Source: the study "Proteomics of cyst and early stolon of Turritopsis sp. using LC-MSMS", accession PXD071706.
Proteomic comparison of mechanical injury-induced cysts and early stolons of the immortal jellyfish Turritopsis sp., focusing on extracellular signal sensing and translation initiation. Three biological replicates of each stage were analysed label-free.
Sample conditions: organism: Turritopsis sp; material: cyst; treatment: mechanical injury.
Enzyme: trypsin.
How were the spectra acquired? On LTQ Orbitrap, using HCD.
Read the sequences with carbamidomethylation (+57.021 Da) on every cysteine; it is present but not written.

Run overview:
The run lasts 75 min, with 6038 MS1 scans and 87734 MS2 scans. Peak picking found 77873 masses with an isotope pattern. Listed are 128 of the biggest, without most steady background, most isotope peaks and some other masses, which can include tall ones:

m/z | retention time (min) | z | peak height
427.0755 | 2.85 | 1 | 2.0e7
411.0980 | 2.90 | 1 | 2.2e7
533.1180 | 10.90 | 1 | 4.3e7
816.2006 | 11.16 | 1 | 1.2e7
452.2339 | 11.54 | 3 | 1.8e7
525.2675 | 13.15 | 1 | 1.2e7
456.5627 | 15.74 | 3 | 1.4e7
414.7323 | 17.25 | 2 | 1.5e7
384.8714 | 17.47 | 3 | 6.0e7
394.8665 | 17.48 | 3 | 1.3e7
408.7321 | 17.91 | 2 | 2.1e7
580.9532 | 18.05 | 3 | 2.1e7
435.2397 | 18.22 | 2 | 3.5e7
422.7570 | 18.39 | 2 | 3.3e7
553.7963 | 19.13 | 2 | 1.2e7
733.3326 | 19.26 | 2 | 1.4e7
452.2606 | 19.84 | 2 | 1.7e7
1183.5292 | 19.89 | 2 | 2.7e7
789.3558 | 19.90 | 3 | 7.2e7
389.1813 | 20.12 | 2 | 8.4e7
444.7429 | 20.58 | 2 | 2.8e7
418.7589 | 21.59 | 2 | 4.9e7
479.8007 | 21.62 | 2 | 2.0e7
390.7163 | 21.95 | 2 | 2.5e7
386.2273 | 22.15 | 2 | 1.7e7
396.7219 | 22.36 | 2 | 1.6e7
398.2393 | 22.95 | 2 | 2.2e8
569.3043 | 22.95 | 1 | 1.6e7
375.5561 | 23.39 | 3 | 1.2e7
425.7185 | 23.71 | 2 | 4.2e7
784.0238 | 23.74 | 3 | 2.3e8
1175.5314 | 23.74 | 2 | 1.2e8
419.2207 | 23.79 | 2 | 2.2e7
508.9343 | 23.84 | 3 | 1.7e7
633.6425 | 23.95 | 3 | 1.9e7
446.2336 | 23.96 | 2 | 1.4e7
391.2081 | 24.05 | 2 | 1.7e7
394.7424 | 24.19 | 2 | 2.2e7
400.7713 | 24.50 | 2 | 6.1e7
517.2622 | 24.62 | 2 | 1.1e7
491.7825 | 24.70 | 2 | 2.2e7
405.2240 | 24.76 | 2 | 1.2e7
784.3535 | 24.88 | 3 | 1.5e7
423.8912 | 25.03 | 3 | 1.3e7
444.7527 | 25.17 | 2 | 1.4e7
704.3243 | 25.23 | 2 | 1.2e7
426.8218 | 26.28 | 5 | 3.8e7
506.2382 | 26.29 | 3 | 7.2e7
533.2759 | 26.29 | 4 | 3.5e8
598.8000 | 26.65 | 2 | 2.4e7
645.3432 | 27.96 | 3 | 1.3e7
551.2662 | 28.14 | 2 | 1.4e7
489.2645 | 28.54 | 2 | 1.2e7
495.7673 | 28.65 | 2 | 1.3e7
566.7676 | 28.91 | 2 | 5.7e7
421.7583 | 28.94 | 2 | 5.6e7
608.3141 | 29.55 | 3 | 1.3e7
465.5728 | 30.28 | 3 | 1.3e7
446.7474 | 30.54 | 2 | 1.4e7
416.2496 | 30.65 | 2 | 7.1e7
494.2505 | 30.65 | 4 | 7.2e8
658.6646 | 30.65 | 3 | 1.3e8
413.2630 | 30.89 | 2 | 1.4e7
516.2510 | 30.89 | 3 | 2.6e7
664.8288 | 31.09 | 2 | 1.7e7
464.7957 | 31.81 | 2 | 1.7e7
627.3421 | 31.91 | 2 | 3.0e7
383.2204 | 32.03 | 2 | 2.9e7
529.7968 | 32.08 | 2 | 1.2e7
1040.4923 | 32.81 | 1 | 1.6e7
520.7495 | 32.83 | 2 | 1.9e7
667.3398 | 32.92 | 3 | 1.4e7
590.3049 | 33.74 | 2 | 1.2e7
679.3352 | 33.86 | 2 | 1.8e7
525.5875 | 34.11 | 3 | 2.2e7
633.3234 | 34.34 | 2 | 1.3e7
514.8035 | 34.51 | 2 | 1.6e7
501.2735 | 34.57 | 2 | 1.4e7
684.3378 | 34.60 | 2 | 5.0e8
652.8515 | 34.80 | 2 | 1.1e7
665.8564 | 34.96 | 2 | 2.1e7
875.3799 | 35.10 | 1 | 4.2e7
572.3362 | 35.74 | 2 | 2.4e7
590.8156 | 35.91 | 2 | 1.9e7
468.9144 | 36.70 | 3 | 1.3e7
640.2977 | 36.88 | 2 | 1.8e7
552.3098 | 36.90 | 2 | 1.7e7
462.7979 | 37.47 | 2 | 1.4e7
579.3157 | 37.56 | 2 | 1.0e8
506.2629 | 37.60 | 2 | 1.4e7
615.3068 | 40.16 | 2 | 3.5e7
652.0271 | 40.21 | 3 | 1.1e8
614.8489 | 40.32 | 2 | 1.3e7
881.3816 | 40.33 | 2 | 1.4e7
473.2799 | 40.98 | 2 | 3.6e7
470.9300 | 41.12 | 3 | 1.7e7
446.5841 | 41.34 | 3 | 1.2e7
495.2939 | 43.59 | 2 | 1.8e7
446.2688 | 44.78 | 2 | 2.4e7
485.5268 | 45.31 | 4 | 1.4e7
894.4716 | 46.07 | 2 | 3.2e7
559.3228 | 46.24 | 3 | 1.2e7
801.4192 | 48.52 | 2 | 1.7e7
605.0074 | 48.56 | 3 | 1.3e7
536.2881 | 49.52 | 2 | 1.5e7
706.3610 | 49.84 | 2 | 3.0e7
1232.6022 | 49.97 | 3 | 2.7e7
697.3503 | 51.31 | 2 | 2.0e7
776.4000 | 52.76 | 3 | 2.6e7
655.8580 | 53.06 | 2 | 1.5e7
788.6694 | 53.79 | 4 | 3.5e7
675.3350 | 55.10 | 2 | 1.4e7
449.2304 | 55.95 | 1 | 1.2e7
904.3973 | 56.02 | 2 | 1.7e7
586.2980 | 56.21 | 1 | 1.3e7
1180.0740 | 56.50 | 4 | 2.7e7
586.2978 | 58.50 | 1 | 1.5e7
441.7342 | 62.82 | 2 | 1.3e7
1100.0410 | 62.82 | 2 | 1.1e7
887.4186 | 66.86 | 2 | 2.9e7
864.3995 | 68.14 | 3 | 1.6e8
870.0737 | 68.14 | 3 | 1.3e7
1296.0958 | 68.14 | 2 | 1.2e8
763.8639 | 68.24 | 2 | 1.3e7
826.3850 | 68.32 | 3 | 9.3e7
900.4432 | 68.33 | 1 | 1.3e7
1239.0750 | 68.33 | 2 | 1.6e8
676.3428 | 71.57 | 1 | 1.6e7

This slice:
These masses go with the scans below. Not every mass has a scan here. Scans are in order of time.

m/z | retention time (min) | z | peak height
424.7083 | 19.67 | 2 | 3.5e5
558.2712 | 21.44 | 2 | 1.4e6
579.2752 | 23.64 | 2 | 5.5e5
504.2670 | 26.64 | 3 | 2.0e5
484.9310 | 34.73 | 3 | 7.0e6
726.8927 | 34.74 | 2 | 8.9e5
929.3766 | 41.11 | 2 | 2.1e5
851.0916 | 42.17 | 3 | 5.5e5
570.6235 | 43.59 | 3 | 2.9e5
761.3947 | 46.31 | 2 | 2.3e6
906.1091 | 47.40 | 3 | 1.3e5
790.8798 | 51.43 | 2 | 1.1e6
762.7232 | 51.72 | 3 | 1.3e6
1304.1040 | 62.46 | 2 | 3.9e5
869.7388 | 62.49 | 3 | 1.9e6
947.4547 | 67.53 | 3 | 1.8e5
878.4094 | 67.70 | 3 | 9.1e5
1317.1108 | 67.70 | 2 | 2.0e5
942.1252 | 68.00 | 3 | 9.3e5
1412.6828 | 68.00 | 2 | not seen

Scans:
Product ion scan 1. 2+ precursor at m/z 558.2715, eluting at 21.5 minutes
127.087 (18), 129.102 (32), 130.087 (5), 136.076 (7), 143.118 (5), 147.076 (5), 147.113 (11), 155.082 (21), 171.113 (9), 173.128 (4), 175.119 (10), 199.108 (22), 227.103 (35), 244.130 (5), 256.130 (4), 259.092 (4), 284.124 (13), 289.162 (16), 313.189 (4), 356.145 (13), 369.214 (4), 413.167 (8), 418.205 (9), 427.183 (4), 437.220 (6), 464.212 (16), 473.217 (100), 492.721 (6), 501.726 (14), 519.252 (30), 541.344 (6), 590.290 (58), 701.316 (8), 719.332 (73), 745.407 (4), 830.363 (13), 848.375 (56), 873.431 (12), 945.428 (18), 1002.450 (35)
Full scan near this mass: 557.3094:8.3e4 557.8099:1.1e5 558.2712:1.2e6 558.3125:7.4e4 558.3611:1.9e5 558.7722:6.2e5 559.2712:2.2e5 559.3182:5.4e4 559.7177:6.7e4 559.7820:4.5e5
Annotation: {"175.119": "y1+", "289.162": "y2+", "418.205": "y3+", "519.252": "y4+", "590.290": "y5+", "719.332": "y6+", "848.375": "y7+", "945.428": "y8+", "473.217": "y8++", "1002.450": "y9+", "501.726": "y9++", "171.113": "b2+", "701.316": "y6-H2O+", "830.363": "y7-H2O+", "464.212": "y8-H2O++", "492.721": "y9-H2O++", "143.118": "a2+", "127.087": "internal GP-CO", "155.082": "internal GP", "199.108": "internal PE-CO", "227.103": "internal PE", "259.092": "internal EE", "284.124": "internal GPE", "356.145": "internal PEE", "413.167": "internal GPEE", "427.183": "internal PEEA"}
Candidates:
1) LGPEEATENR (prob. 0.99)

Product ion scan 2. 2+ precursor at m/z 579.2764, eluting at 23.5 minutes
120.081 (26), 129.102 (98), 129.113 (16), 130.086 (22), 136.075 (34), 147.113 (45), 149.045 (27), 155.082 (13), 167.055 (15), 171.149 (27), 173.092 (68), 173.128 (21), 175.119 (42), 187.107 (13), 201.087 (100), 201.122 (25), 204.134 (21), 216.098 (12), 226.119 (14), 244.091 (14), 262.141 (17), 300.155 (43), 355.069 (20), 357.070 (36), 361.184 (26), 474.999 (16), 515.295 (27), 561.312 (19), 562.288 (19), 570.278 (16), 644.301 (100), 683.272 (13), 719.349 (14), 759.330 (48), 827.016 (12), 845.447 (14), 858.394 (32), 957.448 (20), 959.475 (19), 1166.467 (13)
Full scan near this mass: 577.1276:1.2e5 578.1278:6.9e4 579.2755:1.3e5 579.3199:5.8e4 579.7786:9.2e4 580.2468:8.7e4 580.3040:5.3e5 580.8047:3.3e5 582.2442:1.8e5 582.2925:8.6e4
Annotation: {"175.119": "y1+", "361.184": "y3+", "644.301": "y6+", "759.330": "y7+", "858.394": "y8+", "201.087": "b2+", "300.155": "b3+", "173.092": "a2+", "570.278": "precursor-H2O++", "244.091": "internal ADG", "129.113": "immonium R"}
Candidates:
1) AEVVDPADGER (prob. 0.99)

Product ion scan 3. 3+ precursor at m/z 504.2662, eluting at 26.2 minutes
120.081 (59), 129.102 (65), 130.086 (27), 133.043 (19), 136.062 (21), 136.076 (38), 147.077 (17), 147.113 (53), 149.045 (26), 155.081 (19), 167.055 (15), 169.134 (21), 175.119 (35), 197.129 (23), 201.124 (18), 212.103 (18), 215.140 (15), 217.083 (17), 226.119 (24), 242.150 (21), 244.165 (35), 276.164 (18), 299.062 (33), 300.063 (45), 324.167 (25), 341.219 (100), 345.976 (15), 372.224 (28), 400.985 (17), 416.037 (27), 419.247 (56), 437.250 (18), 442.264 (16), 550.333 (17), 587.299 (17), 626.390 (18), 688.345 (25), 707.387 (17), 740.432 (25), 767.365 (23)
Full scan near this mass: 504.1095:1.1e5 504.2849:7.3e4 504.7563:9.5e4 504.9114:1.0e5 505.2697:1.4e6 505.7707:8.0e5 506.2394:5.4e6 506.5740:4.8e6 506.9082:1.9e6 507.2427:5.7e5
Annotation: {"587.299": "y5+", "688.345": "y6+", "324.167": "b3+", "437.250": "b4+", "550.333": "b5+", "419.247": "b4-H2O+"}
Candidates:
1) SHVIIMAATNRPNS (prob. 0.75)

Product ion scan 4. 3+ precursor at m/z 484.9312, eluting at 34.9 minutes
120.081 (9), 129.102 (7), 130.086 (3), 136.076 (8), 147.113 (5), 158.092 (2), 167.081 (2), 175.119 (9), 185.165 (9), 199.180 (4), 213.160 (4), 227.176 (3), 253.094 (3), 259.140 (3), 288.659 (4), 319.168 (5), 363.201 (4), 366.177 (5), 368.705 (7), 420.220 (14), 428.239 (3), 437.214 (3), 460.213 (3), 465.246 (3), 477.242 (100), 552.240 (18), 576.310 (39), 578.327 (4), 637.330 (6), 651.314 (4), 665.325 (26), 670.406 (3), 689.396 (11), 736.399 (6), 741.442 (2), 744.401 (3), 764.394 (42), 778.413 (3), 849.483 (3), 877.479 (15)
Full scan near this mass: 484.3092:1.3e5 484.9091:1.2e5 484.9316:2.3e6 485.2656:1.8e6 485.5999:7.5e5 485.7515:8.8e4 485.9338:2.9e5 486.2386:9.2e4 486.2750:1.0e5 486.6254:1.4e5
Annotation: {"175.119": "y1+", "363.201": "y3+", "420.220": "y4+", "477.242": "y5+", "576.310": "y6+", "288.659": "y6++", "689.396": "y7+", "665.325": "b6+", "764.394": "b7+", "877.479": "b8+", "158.092": "y1-NH3+", "259.140": "y2-NH3+", "460.213": "y5-NH3+", "637.330": "a6+", "736.399": "a7+", "849.483": "a8+", "185.165": "internal VL-CO", "213.160": "internal VL", "253.094": "internal HD", "366.177": "internal IHD", "465.246": "internal IHDV"}
Candidates:
1) AQ[+0.9840]IHDVVLVGGSTR (prob. 0.95)

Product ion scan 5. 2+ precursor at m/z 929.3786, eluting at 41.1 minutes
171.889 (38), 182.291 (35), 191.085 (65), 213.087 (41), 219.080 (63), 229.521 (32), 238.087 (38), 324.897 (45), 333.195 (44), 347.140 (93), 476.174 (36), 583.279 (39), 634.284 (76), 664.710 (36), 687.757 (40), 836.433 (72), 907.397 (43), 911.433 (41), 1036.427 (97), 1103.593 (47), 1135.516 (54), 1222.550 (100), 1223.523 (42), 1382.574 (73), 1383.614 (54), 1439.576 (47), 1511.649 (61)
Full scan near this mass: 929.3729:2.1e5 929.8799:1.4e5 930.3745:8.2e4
Annotation: {"333.195": "y2+", "1135.516": "y9+", "1222.550": "y10+", "1382.574": "y11+", "219.080": "b2+", "347.140": "b3+", "476.174": "b4+", "191.085": "a2+"}
Candidates:
1) M[+15.9949]AQECSAECLGE[+14.0157]EWK (prob. 0.15)
2) M[+15.9949]AQECSAECLGEE[+14.0157]WK (prob. 0.15)
3) M[+15.9949]AQECSAE[+14.0157]CLGEEWK (prob. 0.10)
These differ only in where the modification sits.

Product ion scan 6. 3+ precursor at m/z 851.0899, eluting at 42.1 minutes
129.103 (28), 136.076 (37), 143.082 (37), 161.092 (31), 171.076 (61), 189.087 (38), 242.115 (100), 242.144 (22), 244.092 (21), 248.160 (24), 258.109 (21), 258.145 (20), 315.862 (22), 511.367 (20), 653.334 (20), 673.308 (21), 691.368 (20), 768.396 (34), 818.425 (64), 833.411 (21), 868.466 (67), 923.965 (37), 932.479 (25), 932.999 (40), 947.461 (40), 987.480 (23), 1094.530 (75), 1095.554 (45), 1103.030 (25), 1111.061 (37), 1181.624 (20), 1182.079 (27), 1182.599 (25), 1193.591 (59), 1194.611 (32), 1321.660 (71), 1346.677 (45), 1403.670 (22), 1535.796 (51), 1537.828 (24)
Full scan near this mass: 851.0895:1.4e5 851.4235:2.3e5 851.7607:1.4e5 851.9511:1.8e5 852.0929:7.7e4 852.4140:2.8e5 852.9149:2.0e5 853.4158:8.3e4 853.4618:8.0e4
Annotation: {"248.160": "y2+", "818.425": "y7+", "947.461": "y8+", "1094.530": "y9+", "1193.591": "y10+", "1321.660": "y11+", "1535.796": "y13+", "768.396": "y13++", "868.466": "y15++", "932.479": "y16++", "1111.061": "y19++", "1182.079": "y21++", "189.087": "b2+", "129.103": "y1-H2O+", "923.965": "y16-NH3++", "171.076": "b2-H2O+", "242.115": "b3-H2O+", "161.092": "a2+", "143.082": "internal AA", "258.109": "internal AAD"}
Candidates:
1) STAADNQQTVTIQVFEGERPMTK (prob. 0.99)

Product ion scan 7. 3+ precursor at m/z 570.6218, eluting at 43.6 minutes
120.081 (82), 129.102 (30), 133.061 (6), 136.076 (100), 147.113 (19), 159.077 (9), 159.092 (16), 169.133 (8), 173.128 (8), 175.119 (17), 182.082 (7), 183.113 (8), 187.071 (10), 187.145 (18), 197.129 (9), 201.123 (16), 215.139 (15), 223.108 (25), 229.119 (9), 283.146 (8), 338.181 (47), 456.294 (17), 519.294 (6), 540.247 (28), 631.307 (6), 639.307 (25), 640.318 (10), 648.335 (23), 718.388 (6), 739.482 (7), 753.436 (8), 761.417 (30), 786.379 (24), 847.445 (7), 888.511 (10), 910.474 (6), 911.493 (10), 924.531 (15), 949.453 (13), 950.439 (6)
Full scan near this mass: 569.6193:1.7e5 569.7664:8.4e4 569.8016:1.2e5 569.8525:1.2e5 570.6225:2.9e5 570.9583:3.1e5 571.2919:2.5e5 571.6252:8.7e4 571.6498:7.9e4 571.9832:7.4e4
Annotation: {"175.119": "y1+", "338.181": "y2+", "540.247": "y4+", "639.307": "y5+", "786.379": "y6+", "949.453": "y7+", "648.335": "b6+", "761.417": "b7+", "631.307": "b6-NH3+", "159.077": "internal SA", "120.081": "immonium F", "136.076": "immonium Y"}
Candidates:
1) KPTSAYIYFVSDYR (prob. 0.99)

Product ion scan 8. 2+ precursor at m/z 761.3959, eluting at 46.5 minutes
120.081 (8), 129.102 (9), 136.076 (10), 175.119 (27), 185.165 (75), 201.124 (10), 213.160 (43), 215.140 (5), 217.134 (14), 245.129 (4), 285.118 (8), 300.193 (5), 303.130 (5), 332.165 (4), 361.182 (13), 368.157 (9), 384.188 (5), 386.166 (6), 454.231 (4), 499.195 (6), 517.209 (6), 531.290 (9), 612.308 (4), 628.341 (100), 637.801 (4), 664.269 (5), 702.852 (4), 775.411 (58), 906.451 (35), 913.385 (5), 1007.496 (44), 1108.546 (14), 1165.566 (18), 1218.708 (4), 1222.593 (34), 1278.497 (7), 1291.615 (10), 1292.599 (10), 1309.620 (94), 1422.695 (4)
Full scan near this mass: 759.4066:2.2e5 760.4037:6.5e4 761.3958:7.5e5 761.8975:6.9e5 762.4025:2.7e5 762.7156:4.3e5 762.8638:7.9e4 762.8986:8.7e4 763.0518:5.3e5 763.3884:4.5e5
Annotation: {"175.119": "y1+", "361.182": "y3+", "531.290": "y5+", "628.341": "y6+", "775.411": "y7+", "906.451": "y8+", "1007.496": "y9+", "1108.546": "y10+", "1165.566": "y11+", "1222.593": "y12+", "1309.620": "y13+", "1422.695": "y14+", "213.160": "b2+", "300.193": "b3+", "1291.615": "y13-H2O+", "1292.599": "y13-NH3+", "702.852": "y14-H2O++", "185.165": "a2+", "201.124": "internal LS", "217.134": "internal FP-CO", "245.129": "internal FP", "303.130": "internal SGGT", "454.231": "internal PGIAD", "120.081": "immonium F"}
Candidates:
1) VLSGGTTMFPGIADR (prob. 0.99)

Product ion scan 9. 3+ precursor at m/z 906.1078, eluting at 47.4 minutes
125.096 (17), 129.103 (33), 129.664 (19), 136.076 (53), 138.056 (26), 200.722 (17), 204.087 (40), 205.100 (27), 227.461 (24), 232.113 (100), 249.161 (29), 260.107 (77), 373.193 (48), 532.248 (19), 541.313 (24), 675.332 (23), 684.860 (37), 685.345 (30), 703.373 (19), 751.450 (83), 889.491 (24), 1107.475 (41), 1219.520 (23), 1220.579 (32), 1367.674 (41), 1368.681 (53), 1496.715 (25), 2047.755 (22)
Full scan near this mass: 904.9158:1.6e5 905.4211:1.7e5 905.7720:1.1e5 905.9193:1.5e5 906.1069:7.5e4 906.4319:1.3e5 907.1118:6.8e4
Annotation: {"541.313": "y5+", "751.450": "y7+", "1367.674": "y12+", "1496.715": "y13+", "260.107": "b2+", "373.193": "b3+", "129.103": "y1-H2O+", "675.332": "y12-H2O++", "232.113": "a2+", "1368.681": "y12+ isotope"}
Candidates:
1) CVLIDESTQATEPECMVPIVHGTK via the M+2 peak (prob. 0.90)

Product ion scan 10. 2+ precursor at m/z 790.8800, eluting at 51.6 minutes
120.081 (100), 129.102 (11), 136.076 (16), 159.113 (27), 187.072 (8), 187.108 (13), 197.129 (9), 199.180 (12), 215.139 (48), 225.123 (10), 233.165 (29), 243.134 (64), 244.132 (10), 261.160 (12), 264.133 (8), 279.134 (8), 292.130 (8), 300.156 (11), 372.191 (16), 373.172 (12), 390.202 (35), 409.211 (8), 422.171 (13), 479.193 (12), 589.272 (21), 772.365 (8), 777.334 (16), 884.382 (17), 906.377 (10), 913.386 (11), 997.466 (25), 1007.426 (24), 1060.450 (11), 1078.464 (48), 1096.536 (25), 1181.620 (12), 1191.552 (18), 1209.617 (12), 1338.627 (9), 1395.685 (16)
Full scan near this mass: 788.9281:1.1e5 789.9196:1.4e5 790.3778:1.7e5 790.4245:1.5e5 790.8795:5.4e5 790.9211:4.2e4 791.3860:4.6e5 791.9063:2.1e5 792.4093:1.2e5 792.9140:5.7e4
Annotation: {"589.272": "y5+", "777.334": "y7+", "906.377": "y8+", "1007.426": "y9+", "1078.464": "y10+", "1191.552": "y11+", "243.134": "b2+", "390.202": "b3+", "1060.450": "y10-H2O+", "225.123": "b2-H2O+", "372.191": "b3-H2O+", "215.139": "a2+", "187.072": "internal EG", "233.165": "internal LF-CO", "261.160": "internal LF", "120.081": "immonium F"}
Candidates:
1) ELFIATEGMHTGQF (prob. 0.99)

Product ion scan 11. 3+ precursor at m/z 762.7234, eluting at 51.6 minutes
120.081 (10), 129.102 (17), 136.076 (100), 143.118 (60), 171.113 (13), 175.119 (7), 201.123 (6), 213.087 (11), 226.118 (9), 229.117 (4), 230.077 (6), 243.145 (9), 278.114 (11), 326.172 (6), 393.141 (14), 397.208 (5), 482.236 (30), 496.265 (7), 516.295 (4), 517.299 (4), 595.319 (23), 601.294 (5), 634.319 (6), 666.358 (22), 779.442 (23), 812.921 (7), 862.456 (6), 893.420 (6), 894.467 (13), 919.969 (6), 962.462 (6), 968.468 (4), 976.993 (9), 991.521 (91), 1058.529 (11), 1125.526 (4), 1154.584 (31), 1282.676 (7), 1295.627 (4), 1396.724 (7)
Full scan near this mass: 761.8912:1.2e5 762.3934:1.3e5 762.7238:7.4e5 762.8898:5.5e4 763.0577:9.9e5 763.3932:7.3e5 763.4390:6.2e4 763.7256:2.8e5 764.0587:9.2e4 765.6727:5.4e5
Annotation: none made
Candidates: no confident match

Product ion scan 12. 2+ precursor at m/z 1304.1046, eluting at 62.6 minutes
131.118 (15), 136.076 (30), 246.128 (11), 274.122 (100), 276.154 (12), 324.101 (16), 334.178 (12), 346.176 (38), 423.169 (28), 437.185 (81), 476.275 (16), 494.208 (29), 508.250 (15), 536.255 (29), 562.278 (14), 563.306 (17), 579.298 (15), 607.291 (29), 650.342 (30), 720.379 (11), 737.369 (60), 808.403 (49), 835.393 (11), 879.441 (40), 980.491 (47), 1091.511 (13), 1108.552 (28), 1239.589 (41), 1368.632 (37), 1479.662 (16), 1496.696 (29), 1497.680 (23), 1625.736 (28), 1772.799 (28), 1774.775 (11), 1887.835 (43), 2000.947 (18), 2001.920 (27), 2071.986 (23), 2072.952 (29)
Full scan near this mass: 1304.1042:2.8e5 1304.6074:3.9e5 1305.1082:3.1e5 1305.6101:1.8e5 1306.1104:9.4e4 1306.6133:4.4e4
Annotation: {"276.154": "y2+", "476.275": "y4+", "563.306": "y5+", "650.342": "y6+", "737.369": "y7+", "808.403": "y8+", "879.441": "y9+", "980.491": "y10+", "1108.552": "y11+", "1496.696": "y14+", "1625.736": "y15+", "1772.799": "y16+", "1887.835": "y17+", "2000.947": "y18+", "2071.986": "y19+", "274.122": "b2+", "437.185": "b3+", "536.255": "b4+", "607.291": "b5+", "720.379": "b6+", "835.393": "b7+", "1239.589": "b10+", "1368.632": "b11+", "1091.511": "y11-NH3+", "1479.662": "y14-NH3+", "246.128": "a2+", "579.298": "a5+", "324.101": "internal CY", "334.178": "internal YVA", "423.169": "internal CYV", "494.208": "internal CYVA", "136.076": "immonium Y"}
Candidates:
1) LCYVALDFEQEMQTAASSSSLEK (prob. 0.99)

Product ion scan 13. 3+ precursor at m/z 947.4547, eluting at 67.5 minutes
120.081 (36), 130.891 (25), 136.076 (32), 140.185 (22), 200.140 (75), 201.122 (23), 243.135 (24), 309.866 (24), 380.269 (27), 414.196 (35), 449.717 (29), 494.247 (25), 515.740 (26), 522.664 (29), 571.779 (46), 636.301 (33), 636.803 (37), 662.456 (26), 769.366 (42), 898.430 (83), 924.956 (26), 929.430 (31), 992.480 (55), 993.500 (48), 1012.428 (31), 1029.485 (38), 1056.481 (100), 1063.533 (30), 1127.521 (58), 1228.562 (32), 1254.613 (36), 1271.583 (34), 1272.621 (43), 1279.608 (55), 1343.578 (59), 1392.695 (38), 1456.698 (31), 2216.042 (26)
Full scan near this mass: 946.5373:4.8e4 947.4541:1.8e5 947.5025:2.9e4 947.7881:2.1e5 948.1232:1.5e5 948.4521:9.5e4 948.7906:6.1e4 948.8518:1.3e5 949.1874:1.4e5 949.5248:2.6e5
Annotation: {"494.247": "y4+", "769.366": "y6+", "449.717": "y7++", "1056.481": "y9+", "1127.521": "y10+", "1228.562": "y11+", "1343.578": "y12+", "1456.698": "y13+", "898.430": "b9+", "1029.485": "b10+", "1271.583": "b12+", "992.480": "y9-CH4SO+", "1012.428": "b10-NH3+", "200.140": "a2+", "243.135": "internal LE", "120.081": "immonium F"}
Candidates:
1) QVEVDGAQAMLEILDTAGTEQFTAM[+15.9949]R (prob. 0.90)

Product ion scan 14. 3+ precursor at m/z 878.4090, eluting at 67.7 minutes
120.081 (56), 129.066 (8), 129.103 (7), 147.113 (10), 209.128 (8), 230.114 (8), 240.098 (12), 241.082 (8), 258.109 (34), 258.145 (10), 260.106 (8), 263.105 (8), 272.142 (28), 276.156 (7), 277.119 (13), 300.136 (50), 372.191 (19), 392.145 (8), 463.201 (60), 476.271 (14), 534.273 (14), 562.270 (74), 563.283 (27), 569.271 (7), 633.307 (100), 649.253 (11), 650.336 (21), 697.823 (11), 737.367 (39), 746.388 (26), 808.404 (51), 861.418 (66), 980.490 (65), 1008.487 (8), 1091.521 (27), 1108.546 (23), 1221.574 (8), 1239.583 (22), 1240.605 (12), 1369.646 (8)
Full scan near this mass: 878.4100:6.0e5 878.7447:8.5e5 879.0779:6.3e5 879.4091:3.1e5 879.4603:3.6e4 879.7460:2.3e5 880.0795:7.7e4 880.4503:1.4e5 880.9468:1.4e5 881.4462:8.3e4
Against scan 12, the neutral mass is about 26.01 Da heavier. Recurring here: that scan's y2+, y4+, y6+, y7+, y8+, y10+ and y11+. Shifted by that mass: scan 12's b2+ to 300.136, b3+ to 463.201, b4+ to 562.270, b5+ to 633.307, b6+ to 746.388.
Annotation: {"147.113": "y1+", "276.156": "y2+", "476.271": "y4+", "650.336": "y6+", "737.367": "y7+", "808.404": "y8+", "980.490": "y10+", "1108.546": "y11+", "1239.583": "y12+", "300.136": "b2+", "463.201": "b3+", "562.270": "b4+", "633.307": "b5+", "746.388": "b6+", "861.418": "b7+", "1008.487": "b8+", "129.103": "y1-H2O+", "258.145": "y2-H2O+", "1091.521": "y11-NH3+", "1221.574": "y12-H2O+", "272.142": "a2+", "534.273": "a4+", "230.114": "internal QT", "240.098": "internal EQ-H2O", "258.109": "internal EQ", "260.106": "internal MQ", "263.105": "internal DF", "277.119": "internal FE", "372.191": "internal QTAA", "392.145": "internal DFE", "120.081": "immonium F"}
Candidates:
1) [+26.0157]-LCYVALDFEQEMQTAASSSSLEK (prob. 0.90)

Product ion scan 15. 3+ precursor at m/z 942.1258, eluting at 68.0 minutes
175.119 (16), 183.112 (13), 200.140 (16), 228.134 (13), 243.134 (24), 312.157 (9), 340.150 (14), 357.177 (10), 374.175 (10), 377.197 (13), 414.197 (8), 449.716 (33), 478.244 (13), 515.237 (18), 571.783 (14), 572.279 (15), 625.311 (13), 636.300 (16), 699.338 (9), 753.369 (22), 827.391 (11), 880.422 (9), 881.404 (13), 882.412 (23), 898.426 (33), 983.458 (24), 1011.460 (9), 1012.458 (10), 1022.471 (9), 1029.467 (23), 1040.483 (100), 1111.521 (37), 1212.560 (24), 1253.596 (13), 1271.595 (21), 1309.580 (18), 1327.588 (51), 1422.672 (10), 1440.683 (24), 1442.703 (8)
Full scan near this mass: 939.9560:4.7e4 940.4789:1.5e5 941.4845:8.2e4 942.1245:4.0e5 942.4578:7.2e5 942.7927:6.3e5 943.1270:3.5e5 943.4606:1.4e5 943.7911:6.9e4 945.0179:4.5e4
Compared with scan 13, this peptide measures about 15.99 Da lighter. Shared peaks include that scan's b9+, b10+ and b12+. Shifted by that mass: scan 13's y6+ to 753.369, y9+ to 1040.483, y10+ to 1111.521, y11+ to 1212.560, y12+ to 1327.588.
Annotation: {"175.119": "y1+", "377.197": "y3+", "478.244": "y4+", "625.311": "y5+", "753.369": "y6+", "882.412": "y7+", "983.458": "y8+", "1040.483": "y9+", "1111.521": "y10+", "1212.560": "y11+", "1327.588": "y12+", "1440.683": "y13+", "228.134": "b2+", "357.177": "b3+", "699.338": "b7+", "827.391": "b8+", "898.426": "b9+", "1029.467": "b10+", "1271.595": "b12+", "1022.471": "y9-H2O+", "1309.580": "y12-H2O+", "1422.672": "y13-H2O+", "340.150": "b3-NH3+", "880.422": "b9-H2O+", "881.404": "b9-NH3+", "1011.460": "b10-H2O+", "200.140": "a2+", "243.134": "internal LE", "374.175": "internal MLE", "1012.458": "b10-H2O+ isotope"}
Candidates:
1) QVEVDGAQAMLEILDTAGTEQFTAMR (prob. 0.99)

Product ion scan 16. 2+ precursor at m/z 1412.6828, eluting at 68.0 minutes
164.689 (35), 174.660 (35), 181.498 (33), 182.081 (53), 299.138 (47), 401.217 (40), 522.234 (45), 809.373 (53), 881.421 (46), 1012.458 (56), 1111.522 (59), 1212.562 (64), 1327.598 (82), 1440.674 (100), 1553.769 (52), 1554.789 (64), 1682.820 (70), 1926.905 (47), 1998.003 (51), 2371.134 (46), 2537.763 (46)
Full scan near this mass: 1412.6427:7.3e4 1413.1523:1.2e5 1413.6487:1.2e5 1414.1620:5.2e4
Same neutral mass as scan 15, in a different charge state and at about the same time. Shared peaks include that scan's y10+, y11+, y12+ and y13+.
Annotation: {"1111.522": "y10+", "1212.562": "y11+", "1327.598": "y12+", "1440.674": "y13+", "1553.769": "y14+", "1682.820": "y15+", "1926.905": "y17+", "1998.003": "y18+", "809.373": "b8-H2O+", "1012.458": "b10-NH3+"}
Candidates:
1) QVEVDGAQAMLEILDTAGTEQFTAMR (prob. 0.90)

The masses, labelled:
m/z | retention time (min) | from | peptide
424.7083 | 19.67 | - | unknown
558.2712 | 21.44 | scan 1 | LGPEEATENR
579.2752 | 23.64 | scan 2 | AEVVDPADGER
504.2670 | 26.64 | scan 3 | SHVIIMAATNRPNS (uncertain)
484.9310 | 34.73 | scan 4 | AQ[+0.9840]IHDVVLVGGSTR
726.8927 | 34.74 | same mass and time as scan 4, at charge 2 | AQ[+0.9840]IHDVVLVGGSTR
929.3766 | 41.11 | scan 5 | M[+15.9949]AQECSAECLGE[+14.0157]EWK (only a guess)
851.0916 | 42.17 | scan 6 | STAADNQQTVTIQVFEGERPMTK
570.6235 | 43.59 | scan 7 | KPTSAYIYFVSDYR
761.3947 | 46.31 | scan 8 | VLSGGTTMFPGIADR
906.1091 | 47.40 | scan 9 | CVLIDESTQATEPECMVPIVHGTK via the M+2 peak
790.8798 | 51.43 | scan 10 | ELFIATEGMHTGQF
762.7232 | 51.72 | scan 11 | unknown
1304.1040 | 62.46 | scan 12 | LCYVALDFEQEMQTAASSSSLEK
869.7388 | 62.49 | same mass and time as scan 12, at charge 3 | LCYVALDFEQEMQTAASSSSLEK
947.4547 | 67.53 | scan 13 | QVEVDGAQAMLEILDTAGTEQFTAM[+15.9949]R
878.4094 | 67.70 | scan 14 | [+26.0157]-LCYVALDFEQEMQTAASSSSLEK
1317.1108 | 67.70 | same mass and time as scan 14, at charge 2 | [+26.0157]-LCYVALDFEQEMQTAASSSSLEK
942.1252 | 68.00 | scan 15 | QVEVDGAQAMLEILDTAGTEQFTAMR
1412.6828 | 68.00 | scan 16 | QVEVDGAQAMLEILDTAGTEQFTAMR